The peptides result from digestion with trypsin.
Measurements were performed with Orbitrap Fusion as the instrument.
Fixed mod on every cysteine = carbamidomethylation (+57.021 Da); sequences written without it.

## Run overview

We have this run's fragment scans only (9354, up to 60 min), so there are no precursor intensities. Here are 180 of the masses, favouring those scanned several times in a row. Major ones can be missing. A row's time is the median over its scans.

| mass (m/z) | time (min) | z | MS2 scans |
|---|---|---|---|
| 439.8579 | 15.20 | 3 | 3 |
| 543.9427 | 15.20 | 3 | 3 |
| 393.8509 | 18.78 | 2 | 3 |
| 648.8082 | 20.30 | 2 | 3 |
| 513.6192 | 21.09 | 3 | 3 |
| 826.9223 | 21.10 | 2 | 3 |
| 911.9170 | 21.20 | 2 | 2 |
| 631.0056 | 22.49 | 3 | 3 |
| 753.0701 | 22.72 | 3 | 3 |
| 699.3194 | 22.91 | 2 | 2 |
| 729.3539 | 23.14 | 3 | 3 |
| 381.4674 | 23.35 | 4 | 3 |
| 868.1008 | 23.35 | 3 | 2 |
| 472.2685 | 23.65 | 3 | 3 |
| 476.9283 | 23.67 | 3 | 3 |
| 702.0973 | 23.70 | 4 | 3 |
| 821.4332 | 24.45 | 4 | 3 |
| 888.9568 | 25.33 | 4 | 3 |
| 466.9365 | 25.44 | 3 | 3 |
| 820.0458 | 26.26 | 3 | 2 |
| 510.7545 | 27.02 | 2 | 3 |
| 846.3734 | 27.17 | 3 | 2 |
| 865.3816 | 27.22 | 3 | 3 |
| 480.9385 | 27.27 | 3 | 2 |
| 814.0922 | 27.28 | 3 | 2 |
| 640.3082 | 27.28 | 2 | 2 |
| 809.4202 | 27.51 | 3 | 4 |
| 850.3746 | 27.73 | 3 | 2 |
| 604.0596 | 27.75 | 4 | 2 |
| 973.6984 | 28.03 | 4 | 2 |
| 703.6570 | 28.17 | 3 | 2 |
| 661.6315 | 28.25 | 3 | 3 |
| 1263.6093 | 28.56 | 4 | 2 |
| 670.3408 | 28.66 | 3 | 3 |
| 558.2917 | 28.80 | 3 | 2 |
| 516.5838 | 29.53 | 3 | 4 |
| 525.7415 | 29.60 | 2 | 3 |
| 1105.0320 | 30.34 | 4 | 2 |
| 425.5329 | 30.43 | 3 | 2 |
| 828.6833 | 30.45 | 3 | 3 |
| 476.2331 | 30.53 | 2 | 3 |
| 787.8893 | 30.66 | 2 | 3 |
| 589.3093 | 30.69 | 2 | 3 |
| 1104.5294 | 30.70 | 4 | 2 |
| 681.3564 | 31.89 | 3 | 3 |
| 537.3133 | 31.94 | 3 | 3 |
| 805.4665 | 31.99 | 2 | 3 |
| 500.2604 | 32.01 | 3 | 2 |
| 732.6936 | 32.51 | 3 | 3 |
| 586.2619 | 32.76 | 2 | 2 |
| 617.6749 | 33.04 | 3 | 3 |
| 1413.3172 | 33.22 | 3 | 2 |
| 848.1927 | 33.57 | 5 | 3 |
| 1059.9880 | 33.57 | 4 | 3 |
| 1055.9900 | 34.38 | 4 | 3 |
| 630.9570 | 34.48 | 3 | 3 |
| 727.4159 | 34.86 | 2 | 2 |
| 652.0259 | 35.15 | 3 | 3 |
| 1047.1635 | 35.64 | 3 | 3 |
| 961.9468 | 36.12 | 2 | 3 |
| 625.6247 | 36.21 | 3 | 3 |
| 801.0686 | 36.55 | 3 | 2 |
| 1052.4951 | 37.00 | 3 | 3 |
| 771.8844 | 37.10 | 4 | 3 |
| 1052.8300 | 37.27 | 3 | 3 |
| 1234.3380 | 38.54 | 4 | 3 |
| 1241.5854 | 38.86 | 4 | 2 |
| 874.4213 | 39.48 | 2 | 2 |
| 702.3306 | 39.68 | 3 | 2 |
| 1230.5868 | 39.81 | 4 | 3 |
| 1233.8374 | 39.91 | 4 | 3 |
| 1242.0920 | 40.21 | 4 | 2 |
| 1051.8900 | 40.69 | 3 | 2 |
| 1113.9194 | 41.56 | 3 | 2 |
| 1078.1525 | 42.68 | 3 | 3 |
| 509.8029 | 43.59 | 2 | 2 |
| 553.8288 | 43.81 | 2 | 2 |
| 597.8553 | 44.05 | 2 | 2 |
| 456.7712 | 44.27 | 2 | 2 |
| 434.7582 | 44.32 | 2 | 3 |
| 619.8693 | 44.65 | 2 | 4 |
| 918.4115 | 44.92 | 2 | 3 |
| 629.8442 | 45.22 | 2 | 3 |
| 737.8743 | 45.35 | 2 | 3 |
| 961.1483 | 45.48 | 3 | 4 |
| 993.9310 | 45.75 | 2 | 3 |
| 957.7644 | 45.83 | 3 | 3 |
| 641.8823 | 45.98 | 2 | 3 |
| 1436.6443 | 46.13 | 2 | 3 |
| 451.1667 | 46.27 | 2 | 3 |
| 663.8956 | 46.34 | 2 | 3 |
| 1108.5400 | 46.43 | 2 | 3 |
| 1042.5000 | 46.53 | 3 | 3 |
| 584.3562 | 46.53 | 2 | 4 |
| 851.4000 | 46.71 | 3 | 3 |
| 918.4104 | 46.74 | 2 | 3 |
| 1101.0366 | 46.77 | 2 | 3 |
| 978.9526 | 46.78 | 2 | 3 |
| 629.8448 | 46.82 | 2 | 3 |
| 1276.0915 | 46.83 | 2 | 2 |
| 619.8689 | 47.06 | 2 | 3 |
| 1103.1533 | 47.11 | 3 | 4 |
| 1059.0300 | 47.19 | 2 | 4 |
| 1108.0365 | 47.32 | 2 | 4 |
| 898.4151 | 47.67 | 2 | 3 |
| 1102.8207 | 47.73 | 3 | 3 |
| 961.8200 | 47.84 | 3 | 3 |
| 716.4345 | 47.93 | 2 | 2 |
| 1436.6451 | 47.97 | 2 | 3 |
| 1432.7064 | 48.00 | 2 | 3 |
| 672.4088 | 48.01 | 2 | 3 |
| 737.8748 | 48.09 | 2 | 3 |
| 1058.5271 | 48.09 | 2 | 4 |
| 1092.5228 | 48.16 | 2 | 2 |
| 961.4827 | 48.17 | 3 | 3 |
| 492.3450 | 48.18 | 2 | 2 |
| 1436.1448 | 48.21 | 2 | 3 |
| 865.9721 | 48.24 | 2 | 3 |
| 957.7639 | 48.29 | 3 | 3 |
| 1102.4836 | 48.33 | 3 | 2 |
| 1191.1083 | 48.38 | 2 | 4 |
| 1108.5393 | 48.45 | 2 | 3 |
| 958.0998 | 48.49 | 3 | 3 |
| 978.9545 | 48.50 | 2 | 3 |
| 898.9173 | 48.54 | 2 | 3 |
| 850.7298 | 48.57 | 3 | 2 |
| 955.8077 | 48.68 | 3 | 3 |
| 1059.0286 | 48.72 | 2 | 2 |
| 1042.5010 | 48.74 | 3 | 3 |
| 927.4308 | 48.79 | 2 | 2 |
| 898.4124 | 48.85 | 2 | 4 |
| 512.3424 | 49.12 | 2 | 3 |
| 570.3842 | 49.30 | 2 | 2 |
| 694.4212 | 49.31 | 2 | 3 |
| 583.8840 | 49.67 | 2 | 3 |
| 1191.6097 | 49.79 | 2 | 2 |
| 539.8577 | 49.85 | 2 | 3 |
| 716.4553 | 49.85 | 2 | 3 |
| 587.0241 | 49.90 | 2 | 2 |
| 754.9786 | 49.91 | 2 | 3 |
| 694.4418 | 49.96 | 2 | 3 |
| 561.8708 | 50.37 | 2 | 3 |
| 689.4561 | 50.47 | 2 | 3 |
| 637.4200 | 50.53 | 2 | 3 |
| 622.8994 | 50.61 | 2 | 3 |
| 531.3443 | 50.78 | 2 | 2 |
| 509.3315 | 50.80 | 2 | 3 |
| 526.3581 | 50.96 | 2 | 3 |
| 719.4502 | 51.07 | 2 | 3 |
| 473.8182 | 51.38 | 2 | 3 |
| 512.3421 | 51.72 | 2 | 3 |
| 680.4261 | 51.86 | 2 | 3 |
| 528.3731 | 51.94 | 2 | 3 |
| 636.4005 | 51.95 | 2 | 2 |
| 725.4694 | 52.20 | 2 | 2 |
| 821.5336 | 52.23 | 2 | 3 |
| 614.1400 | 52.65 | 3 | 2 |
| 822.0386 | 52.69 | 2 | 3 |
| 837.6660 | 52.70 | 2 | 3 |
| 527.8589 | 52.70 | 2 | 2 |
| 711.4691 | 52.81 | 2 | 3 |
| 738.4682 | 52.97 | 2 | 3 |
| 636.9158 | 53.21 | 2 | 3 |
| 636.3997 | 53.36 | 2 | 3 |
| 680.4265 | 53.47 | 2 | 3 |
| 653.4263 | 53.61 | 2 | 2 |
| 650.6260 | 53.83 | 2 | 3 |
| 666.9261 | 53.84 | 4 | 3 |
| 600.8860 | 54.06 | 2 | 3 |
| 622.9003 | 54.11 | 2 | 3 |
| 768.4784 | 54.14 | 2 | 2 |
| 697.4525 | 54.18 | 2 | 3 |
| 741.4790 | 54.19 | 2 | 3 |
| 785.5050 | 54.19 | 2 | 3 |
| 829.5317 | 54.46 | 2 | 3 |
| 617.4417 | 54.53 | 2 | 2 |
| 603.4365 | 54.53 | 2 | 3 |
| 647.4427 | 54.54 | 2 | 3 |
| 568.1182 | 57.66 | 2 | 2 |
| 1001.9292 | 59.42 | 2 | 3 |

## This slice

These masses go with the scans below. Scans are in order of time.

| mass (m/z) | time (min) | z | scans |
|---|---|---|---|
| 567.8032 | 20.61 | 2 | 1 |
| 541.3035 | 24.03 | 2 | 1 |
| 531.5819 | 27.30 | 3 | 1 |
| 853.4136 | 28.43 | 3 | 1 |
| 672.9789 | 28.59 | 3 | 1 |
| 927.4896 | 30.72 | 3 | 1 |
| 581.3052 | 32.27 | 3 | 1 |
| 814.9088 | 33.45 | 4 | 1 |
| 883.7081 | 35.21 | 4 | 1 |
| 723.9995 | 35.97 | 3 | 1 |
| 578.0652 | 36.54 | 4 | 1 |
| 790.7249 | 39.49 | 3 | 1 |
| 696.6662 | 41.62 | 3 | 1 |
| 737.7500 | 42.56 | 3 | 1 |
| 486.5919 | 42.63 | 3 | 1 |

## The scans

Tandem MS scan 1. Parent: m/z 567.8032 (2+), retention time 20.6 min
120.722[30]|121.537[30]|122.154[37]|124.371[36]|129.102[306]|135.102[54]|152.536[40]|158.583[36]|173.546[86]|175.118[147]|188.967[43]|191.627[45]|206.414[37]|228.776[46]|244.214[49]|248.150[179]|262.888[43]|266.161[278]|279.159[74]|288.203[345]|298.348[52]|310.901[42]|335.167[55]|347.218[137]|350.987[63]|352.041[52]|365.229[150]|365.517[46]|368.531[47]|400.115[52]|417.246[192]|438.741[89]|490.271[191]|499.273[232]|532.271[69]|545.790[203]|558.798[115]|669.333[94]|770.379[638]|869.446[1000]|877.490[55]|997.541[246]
Candidate: HKVTHDELR (confidence 99%)
Annotation: y1+ 175.118, y2+ 288.203, y3+ 417.246, y4+ 532.271, y5+ 669.333, y5++ 335.167, y6+ 770.379, y7+ 869.446, y8+ 997.541, y8++ 499.273, b2+ 266.161, b3+ 365.229, y8-H2O++ 490.271, b2-H2O+ 248.150, b3-H2O+ 347.218, precursor-H2O++ 558.798

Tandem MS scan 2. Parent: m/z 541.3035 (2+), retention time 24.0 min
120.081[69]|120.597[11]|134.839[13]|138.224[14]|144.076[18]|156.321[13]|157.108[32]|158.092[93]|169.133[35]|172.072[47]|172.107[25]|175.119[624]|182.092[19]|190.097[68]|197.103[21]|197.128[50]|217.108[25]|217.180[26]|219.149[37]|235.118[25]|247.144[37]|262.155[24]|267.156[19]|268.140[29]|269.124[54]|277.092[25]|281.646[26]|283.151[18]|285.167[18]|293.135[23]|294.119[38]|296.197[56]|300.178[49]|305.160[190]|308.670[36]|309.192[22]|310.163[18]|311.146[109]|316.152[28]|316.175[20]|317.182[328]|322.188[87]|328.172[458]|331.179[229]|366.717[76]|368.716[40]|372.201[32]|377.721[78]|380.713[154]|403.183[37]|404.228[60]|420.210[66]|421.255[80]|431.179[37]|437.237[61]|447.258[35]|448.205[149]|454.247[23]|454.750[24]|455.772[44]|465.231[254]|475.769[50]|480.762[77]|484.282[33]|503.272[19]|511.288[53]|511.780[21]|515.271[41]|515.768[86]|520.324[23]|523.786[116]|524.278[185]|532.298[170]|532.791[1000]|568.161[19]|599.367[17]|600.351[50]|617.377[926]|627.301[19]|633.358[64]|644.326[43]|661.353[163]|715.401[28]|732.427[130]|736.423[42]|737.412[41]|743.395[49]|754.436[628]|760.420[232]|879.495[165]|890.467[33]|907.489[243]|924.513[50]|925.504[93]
Candidate: NGRHPVVFR (confidence 99%)
Annotation: y1+ 175.119, y2+ 322.188, y3+ 421.255, y4+ 520.324, y5+ 617.377, y5++ 309.192, y6+ 754.436, y6++ 377.721, y7++ 455.772, y8++ 484.282, b2+ 172.072, b3+ 328.172, b4+ 465.231, b5++ 281.646, b6+ 661.353, b6++ 331.179, b7+ 760.420, b7++ 380.713, b8+ 907.489, b8++ 454.247, y1-H2O+ 157.108, y1-NH3+ 158.092, y2-NH3+ 305.160, y3-NH3+ 404.228, y5-NH3+ 600.351, y6-NH3+ 737.412, y7-NH3++ 447.258, y8-NH3++ 475.769, b3-H2O+ 310.163, b3-NH3+ 311.146, b4-NH3+ 448.205, b6-NH3+ 644.326, b7-NH3+ 743.395, b7-NH3++ 372.201, b8-NH3+ 890.467, a2+ 144.076, a3+ 300.178, a4+ 437.237, a6+ 633.358, a7+ 732.427, a8+ 879.495, precursor-H2O++ 532.298, precursor-NH3++ 532.791, internal PV-CO 169.133, internal PV 197.128, internal VF-CO 219.149, internal HP 235.118, internal VF 247.144, internal PVV 296.197, immonium F 120.081, b8++ isotope 454.750

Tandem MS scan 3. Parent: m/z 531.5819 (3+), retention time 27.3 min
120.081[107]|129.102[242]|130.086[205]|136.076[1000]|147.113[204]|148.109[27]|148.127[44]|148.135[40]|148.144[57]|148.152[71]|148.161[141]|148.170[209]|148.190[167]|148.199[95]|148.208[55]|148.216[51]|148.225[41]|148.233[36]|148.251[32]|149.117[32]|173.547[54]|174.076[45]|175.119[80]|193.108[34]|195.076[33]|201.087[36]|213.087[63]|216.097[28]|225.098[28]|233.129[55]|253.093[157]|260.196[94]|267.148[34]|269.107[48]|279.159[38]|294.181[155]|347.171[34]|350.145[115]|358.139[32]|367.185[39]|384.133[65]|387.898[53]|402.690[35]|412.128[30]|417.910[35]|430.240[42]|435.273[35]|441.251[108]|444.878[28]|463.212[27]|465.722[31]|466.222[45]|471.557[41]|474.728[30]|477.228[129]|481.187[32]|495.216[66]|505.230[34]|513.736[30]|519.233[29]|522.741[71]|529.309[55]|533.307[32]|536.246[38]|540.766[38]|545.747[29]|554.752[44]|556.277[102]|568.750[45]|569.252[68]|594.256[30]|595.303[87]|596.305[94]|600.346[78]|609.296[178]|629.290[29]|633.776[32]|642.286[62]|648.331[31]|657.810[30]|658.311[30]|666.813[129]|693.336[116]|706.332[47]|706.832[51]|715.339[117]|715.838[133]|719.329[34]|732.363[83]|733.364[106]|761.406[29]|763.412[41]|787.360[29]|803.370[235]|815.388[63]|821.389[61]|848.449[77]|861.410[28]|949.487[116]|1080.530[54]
Candidate: YPDHMKQHDFFK (confidence 99%)
Annotation: y1+ 147.113, y2+ 294.181, y3+ 441.251, y4+ 556.277, y5+ 693.336, y5++ 347.171, y6+ 821.389, y7+ 949.487, y8+ 1080.530, y8++ 540.766, y9++ 609.296, y10++ 666.813, y10+++ 444.878, y11++ 715.339, y11+++ 477.228, b8++ 519.233, y1-H2O+ 129.102, y1-NH3+ 130.086, y6-NH3++ 402.690, y10-H2O++ 657.810, y11-H2O++ 706.332, y11-NH3++ 706.832, b3-H2O+ 358.139, a2+ 233.129, internal PD 213.087, internal DH-CO 225.098, internal DH 253.093, internal HM 269.107, internal PDH 350.145, internal DHM 384.133, internal PDHM 481.187, immonium F 120.081, immonium Y 136.076, y10-H2O++ isotope 658.311, y11++ isotope 715.838

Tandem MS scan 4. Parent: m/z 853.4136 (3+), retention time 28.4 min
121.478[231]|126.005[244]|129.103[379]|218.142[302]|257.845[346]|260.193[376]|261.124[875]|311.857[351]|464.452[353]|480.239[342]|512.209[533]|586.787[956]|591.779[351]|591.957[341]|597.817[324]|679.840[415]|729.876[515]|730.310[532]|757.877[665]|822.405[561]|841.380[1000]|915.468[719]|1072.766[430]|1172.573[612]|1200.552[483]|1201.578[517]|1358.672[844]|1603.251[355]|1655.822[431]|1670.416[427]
Candidate: Q[Ammonia-loss]REDNSKPYVPTSASPHTNATFK (confidence 20%); QREDN[Ammonia-loss]SKPYVPTSASPHTNATFK (confidence 15%)
These differ only in where the modification sits.
Annotation for the first candidate: y8+ 915.468, y13+ 1358.672, y13++ 679.840, b4+ 512.209, b7+ 841.380, b10+ 1200.552, y1-H2O+ 129.103, b10-H2O++ 591.779, a10+ 1172.573

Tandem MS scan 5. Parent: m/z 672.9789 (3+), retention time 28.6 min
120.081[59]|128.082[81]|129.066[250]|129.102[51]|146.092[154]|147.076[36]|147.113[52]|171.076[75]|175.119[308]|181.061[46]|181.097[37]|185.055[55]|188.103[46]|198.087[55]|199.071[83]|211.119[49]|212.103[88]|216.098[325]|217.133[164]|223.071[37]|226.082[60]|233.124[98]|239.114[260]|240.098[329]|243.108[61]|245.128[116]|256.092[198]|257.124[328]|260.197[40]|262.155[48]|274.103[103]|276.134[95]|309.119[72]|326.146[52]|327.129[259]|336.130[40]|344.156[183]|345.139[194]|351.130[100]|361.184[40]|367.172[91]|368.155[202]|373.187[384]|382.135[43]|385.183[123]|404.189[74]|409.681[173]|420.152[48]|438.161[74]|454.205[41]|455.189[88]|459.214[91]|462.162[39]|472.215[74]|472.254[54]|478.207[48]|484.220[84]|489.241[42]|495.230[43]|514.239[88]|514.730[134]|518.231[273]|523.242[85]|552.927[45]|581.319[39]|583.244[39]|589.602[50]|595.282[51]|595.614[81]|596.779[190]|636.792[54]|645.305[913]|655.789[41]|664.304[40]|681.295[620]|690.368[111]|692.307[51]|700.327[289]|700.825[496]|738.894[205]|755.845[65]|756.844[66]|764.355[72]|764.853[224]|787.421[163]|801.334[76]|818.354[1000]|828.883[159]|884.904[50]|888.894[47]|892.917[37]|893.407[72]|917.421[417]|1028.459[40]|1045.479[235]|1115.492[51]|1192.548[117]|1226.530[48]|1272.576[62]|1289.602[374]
Candidate: TNQQQQPFQVHYNNDR (confidence 99%)
Annotation: y1+ 175.119, y3+ 404.189, y4+ 518.231, y5+ 681.295, y6+ 818.354, y6++ 409.681, y7+ 917.421, y7++ 459.214, y8+ 1045.479, y8++ 523.242, y9+ 1192.548, y9++ 596.779, y10+ 1289.602, y10++ 645.305, b2+ 216.098, b3+ 344.156, b4+ 472.215, y6-NH3+ 801.334, y8-NH3+ 1028.459, y8-H2O++ 514.239, y8-NH3++ 514.730, y10-NH3+ 1272.576, y10-NH3++ 636.792, y11-H2O++ 700.327, y11-NH3++ 700.825, y12-H2O++ 764.355, y12-NH3++ 764.853, y13-NH3++ 828.883, y14-NH3++ 892.917, b2-H2O+ 198.087, b2-NH3+ 199.071, b3-H2O+ 326.146, b3-NH3+ 327.129, b4-H2O+ 454.205, b4-NH3+ 455.189, b5-NH3+ 583.244, a2+ 188.103, internal PF-CO 217.133, internal NQ 243.108, internal PF 245.128, internal QQ 257.124, internal FQ 276.134, internal QPF 373.187, internal QQQ 385.183, internal PFQV 472.254, immonium F 120.081

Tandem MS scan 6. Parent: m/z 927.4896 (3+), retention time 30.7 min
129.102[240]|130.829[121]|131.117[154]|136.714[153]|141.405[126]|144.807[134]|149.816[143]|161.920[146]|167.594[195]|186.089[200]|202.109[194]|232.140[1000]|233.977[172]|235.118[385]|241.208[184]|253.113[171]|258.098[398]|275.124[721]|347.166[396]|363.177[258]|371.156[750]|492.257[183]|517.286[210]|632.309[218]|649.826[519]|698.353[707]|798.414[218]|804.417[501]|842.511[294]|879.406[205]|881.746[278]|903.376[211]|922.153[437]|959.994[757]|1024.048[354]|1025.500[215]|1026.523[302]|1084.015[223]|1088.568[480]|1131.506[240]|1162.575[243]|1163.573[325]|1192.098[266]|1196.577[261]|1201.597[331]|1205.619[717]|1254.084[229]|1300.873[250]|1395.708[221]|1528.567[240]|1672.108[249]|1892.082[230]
Candidate: KLEPHEKPLLVQLNWHADDREGR (confidence 90%)
Annotation: y2+ 232.140, y4+ 517.286, y5+ 632.309, y16++ 959.994, y17++ 1024.048, y18++ 1088.568, y20++ 1205.619, internal PHEK 492.257

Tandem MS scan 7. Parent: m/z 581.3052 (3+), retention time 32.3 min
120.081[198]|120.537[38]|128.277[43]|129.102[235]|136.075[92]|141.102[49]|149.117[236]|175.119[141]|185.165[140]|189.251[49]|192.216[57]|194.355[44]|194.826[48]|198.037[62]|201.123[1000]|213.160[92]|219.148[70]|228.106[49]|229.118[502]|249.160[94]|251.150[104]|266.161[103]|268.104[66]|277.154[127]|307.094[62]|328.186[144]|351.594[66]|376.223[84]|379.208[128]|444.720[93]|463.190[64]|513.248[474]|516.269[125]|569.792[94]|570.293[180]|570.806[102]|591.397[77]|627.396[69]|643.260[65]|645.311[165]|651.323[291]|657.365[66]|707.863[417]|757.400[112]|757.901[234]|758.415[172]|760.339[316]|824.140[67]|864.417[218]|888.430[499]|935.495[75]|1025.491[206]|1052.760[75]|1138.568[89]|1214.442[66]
Candidate: DLVLYLHKDEHGFR (confidence 99%)
Annotation: y1+ 175.119, y3+ 379.208, y4+ 516.269, y5+ 645.311, y6+ 760.339, y7+ 888.430, y7++ 444.720, y8+ 1025.491, y8++ 513.248, y9+ 1138.568, y9++ 569.792, y10++ 651.323, y11++ 707.863, y12++ 757.400, b2+ 229.118, b3+ 328.186, a2+ 201.123, internal LV-CO 185.165, internal LV 213.160, internal LY-CO 249.160, internal LH 251.150, internal HK 266.161, internal LY 277.154, internal VLY 376.223, immonium F 120.081, immonium Y 136.075

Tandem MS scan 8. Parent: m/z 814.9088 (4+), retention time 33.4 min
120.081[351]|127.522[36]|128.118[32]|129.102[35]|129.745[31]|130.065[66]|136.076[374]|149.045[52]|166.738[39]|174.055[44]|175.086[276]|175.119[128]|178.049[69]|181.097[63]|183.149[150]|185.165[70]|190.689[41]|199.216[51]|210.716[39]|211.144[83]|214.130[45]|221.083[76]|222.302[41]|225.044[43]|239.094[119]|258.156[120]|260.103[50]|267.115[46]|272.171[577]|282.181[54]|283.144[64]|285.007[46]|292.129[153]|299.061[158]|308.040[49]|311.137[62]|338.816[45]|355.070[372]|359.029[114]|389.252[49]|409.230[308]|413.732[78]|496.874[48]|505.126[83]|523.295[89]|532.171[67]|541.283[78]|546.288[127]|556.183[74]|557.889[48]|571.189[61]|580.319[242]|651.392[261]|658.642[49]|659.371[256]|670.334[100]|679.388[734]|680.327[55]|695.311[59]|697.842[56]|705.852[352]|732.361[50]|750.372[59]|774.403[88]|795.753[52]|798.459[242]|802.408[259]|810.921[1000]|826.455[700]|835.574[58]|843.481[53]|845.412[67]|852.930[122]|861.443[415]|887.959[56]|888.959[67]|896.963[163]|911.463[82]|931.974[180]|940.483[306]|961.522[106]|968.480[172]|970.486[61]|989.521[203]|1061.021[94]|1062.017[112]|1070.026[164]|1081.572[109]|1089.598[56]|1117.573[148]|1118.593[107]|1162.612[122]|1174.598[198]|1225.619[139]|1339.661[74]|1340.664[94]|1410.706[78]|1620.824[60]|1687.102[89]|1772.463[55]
Candidate: no confident match

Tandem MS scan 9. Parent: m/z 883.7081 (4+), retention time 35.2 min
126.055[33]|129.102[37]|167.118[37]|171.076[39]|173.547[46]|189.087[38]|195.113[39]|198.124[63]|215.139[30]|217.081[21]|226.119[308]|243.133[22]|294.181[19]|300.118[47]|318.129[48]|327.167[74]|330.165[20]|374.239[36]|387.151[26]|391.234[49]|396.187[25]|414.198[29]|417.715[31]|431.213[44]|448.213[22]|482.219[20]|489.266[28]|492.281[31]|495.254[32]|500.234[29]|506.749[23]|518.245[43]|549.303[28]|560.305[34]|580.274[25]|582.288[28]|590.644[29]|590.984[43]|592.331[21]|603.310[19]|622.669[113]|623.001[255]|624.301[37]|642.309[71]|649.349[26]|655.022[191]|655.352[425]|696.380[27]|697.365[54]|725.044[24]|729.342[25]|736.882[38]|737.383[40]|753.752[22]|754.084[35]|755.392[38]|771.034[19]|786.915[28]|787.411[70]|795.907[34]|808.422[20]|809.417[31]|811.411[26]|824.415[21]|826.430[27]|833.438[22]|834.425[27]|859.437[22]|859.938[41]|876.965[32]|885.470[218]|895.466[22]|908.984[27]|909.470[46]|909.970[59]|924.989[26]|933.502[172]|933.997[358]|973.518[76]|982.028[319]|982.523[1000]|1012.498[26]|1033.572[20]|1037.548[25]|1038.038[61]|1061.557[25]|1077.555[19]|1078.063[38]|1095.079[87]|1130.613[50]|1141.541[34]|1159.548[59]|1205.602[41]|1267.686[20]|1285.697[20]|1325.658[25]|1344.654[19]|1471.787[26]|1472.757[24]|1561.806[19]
Candidate: TSELSPQTSVELAPQPPPVTGPIGSGVAHHAN[Deamidated]QVK (confidence 90%); TSELSPQTSVELAPQPPPVTGPIGSGVAHHANQ[Deamidated]VK (confidence 5%)
These differ only in where the modification sits.
Annotation for the first candidate: y3+ 374.239, y4+ 489.266, y5+ 560.305, y6+ 697.365, y7+ 834.425, y7++ 417.715, y10+ 1061.557, y12+ 1205.602, y12++ 603.310, y15+ 1472.757, y15++ 736.882, y16++ 787.411, y18++ 885.470, y18+++ 590.644, y19++ 933.997, y19+++ 623.001, y20++ 982.523, y20+++ 655.352, y22++ 1095.079, y23++ 1130.613, b2+ 189.087, b3+ 318.129, b4+ 431.213, b5+ 518.245, b11+ 1159.548, y1-H2O+ 129.102, y18-NH3++ 876.965, y19-H2O++ 924.989, y20-H2O++ 973.518, y21-H2O++ 1037.548, y21-NH3++ 1038.038, b2-H2O+ 171.076, b3-H2O+ 300.118, b5-H2O+ 500.234, b10-H2O+ 1012.498, b11-H2O+ 1141.541, b13-H2O+ 1325.658, internal PP-CO 167.118, internal PP 195.113, internal PQ-CO 198.124, internal EL-CO 215.139, internal SE 217.081, internal PQ 226.119, internal EL 243.133, internal PPV 294.181, internal PQT 327.167, internal SEL 330.165, internal PPPV 391.234, internal SPQT 414.198, internal PPPVT 492.281, internal PPPVTG 549.303, internal PQTSVE 642.309, y18+++ isotope 590.984, y15++ isotope 737.383

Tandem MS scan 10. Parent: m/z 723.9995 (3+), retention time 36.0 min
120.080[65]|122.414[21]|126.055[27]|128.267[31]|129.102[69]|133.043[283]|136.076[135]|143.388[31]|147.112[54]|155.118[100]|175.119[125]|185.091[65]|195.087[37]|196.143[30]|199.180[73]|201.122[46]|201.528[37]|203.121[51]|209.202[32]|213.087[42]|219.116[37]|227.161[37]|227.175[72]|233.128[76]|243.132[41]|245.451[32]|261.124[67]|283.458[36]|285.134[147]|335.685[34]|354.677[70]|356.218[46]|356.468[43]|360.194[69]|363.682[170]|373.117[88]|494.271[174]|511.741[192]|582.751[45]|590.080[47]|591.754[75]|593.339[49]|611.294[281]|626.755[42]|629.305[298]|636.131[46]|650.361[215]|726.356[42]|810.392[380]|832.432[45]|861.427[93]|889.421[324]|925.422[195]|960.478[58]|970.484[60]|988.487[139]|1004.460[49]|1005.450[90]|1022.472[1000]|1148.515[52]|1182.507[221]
Candidate: FHGSLSPYVCPDCGVTFAR (confidence 99%)
Annotation: y1+ 175.119, y4+ 494.271, y5+ 593.339, y6+ 650.361, y7+ 810.392, y8+ 925.422, y9+ 1022.472, y9++ 511.741, y10+ 1182.507, y10++ 591.754, b2+ 285.134, b6+ 629.305, b7+ 726.356, b7++ 363.682, b8+ 889.421, b9+ 988.487, b10+ 1148.515, y9-H2O+ 1004.460, y9-NH3+ 1005.450, y10-H2O++ 582.751, b6-H2O+ 611.294, b7-H2O++ 354.677, b9-H2O+ 970.484, a8+ 861.427, internal SP 185.091, internal HG 195.087, internal SL 201.122, internal PD 213.087, internal PY-CO 233.128, internal PY 261.124, internal PYV 360.194, internal CPD 373.117, immonium F 120.080, immonium C(cam) 133.043, immonium Y 136.076

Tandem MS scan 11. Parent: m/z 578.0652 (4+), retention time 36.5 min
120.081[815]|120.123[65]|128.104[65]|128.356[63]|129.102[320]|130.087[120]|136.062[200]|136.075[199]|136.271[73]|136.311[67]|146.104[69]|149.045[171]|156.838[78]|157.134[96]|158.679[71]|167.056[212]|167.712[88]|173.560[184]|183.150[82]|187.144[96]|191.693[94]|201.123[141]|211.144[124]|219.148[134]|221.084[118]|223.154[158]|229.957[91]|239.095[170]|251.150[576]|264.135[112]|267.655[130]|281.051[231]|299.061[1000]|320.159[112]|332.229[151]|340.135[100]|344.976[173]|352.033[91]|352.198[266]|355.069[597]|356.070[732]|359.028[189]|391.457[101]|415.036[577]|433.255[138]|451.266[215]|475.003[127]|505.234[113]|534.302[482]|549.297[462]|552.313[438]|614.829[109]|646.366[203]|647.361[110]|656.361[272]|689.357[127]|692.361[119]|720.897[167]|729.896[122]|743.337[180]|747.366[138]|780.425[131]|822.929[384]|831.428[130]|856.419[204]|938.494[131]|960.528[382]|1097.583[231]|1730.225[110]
Candidate: HLTVTIDAFTIHNSLWQGKK (confidence 99%)
Annotation: y3+ 332.229, y5+ 646.366, y8+ 960.528, y9+ 1097.583, y9++ 549.297, y11++ 656.361, y12++ 729.896, y14++ 822.929, b2+ 251.150, b3+ 352.198, b4+ 451.266, b5+ 552.313, b7+ 780.425, y1-H2O+ 129.102, y1-NH3+ 130.087, y11-H2O++ 647.361, y12-H2O++ 720.897, b4-H2O+ 433.255, b5-H2O+ 534.302, b5-H2O++ 267.655, a2+ 223.154, internal TV 201.123, internal AFT 320.159, immonium F 120.081

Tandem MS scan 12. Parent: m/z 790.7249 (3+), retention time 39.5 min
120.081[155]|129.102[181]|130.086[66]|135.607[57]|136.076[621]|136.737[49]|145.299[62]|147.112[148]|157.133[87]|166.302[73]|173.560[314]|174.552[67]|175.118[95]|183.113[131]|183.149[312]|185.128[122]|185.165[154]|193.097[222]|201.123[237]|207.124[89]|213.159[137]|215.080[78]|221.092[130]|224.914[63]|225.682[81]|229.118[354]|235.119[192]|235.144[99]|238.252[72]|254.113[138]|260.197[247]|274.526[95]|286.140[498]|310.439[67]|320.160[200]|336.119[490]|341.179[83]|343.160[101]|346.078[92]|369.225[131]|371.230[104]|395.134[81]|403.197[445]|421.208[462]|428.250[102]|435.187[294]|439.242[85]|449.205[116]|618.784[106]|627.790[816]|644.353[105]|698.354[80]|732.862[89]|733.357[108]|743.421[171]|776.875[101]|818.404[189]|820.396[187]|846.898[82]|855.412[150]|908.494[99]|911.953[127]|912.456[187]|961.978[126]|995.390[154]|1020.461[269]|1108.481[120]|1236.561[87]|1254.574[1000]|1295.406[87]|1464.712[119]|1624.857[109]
Candidate: LDGYVLASSPIPHSDWNEELK (confidence 99%)
Annotation: y1+ 147.112, y2+ 260.197, y6+ 818.404, y8+ 1020.461, y10+ 1254.574, y10++ 627.790, y12+ 1464.712, y12++ 732.862, y15++ 855.412, y16++ 911.953, b2+ 229.118, b3+ 286.140, b4+ 449.205, y1-H2O+ 129.102, y1-NH3+ 130.086, y3-H2O+ 371.230, y10-H2O+ 1236.561, y10-H2O++ 618.784, y15-NH3++ 846.898, a2+ 201.123, a4+ 421.208, internal LA-CO 157.133, internal LA 185.128, internal VL-CO 185.165, internal GY-CO 193.097, internal PH-CO 207.124, internal VL 213.159, internal GY 221.092, internal PH 235.119, internal GYV 320.160, internal DGY 336.119, internal ASSP 343.160, internal DGYV 435.187, immonium Y 136.076, y16++ isotope 912.456

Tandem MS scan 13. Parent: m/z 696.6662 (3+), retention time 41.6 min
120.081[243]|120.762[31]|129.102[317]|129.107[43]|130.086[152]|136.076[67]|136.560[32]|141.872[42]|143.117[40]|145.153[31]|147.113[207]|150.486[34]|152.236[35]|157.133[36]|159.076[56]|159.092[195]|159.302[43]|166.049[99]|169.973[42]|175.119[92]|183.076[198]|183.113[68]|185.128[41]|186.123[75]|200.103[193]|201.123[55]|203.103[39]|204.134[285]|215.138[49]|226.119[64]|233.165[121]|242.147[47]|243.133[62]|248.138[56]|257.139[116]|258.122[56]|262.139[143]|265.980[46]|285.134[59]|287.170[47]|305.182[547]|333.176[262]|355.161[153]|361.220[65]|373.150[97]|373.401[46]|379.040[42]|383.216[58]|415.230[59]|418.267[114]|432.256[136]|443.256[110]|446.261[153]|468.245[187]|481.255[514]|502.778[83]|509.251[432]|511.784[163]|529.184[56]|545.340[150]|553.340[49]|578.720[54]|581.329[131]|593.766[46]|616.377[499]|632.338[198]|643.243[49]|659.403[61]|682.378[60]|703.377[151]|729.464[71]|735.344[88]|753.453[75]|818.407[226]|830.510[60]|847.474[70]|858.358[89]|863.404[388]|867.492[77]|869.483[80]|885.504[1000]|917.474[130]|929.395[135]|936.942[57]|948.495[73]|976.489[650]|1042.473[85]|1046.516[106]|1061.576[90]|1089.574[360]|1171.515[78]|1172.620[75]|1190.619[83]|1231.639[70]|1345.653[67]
Candidate: AQQFMHDALEVDAWLADK (confidence 99%)
Annotation: y1+ 147.113, y2+ 262.139, y3+ 333.176, y4+ 446.261, y5+ 632.338, y6+ 703.377, y7+ 818.407, y8+ 917.474, y9+ 1046.516, y12+ 1345.653, b2+ 200.103, b7+ 858.358, b8+ 929.395, b9+ 1042.473, b10+ 1171.515, y1-H2O+ 129.102, y1-NH3+ 130.086, b2-NH3+ 183.076, internal DAW 373.150, immonium F 120.081, immonium W 159.092

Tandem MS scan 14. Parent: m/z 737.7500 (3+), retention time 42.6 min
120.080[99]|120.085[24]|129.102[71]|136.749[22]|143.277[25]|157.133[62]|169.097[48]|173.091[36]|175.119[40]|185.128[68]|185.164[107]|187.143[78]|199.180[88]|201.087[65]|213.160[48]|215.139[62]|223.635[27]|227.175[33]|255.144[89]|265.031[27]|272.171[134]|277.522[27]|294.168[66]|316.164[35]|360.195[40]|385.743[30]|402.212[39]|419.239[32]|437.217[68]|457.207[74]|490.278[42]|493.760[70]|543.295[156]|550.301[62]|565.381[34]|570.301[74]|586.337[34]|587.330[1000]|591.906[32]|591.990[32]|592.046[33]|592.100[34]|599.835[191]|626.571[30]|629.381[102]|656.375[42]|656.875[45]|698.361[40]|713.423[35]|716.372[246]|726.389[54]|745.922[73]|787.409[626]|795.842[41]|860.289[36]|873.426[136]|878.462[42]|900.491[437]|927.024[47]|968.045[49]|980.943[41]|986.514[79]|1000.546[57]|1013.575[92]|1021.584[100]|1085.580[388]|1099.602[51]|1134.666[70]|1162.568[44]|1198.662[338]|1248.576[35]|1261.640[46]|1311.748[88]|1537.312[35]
Candidate: VLM[Oxidation]LRPPFDLILAEPAFPR (confidence 99%)
Annotation: y1+ 175.119, y2+ 272.171, y3+ 419.239, y4+ 490.278, y5+ 587.330, y5++ 294.168, y6+ 716.372, y7+ 787.409, y8+ 900.491, y9+ 1013.575, b2+ 213.160, b3+ 360.195, b5+ 629.381, b9+ 1085.580, b9++ 543.295, b10+ 1198.662, b10++ 599.835, b11+ 1311.748, b11++ 656.375, y2-NH3+ 255.144, y3-NH3+ 402.212, y5-NH3+ 570.301, y6-H2O+ 698.361, b5-CH4SO+ 565.381, b9-CH4SO+ 1021.584, b10-CH4SO+ 1134.666, a2+ 185.164, internal LA-CO 157.133, internal PA 169.097, internal AE-CO 173.091, internal LA 185.128, internal LI-CO 199.180, internal AE 201.087, internal LI 227.175, internal PAF 316.164, internal PPFD 457.207, immonium F 120.080, b11++ isotope 656.875

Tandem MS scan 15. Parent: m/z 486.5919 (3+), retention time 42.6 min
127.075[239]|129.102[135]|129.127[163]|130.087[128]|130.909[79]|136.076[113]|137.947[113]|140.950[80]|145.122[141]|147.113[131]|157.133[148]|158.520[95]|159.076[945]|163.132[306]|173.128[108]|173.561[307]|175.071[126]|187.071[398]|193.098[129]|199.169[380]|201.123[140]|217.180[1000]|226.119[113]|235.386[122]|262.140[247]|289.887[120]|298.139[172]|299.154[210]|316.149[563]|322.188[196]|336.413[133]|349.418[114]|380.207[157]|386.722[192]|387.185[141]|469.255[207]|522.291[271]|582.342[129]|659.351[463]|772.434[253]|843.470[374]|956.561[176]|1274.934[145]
Candidate: DALSDLAIHFLDK (confidence 99%)
Annotation: y1+ 147.113, y2+ 262.140, y4+ 522.291, y5+ 659.351, y6+ 772.434, y6++ 386.722, y7+ 843.470, y8+ 956.561, b2+ 187.071, b4+ 387.185, y1-H2O+ 129.102, y1-NH3+ 130.087, a2+ 159.076, internal LSD-H2O 298.139, internal LSD 316.149, internal AIH 322.188, internal AIHF 469.255

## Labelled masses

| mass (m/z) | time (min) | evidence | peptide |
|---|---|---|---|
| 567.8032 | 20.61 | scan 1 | HKVTHDELR |
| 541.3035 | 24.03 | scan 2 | NGRHPVVFR |
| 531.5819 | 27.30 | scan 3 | YPDHMKQHDFFK |
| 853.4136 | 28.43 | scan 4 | Q[Ammonia-loss]REDNSKPYVPTSASPHTNATFK (only a guess) |
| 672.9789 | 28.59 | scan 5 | TNQQQQPFQVHYNNDR |
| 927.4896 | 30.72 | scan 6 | KLEPHEKPLLVQLNWHADDREGR |
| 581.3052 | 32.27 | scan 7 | DLVLYLHKDEHGFR |
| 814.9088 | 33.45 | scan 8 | unassigned |
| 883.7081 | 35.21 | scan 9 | TSELSPQTSVELAPQPPPVTGPIGSGVAHHAN[Deamidated]QVK (site uncertain) |
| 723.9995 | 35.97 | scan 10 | FHGSLSPYVCPDCGVTFAR |
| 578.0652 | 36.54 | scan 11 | HLTVTIDAFTIHNSLWQGKK |
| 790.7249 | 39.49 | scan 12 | LDGYVLASSPIPHSDWNEELK |
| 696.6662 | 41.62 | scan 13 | AQQFMHDALEVDAWLADK |
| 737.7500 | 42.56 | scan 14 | VLM[Oxidation]LRPPFDLILAEPAFPR |
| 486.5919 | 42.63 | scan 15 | DALSDLAIHFLDK |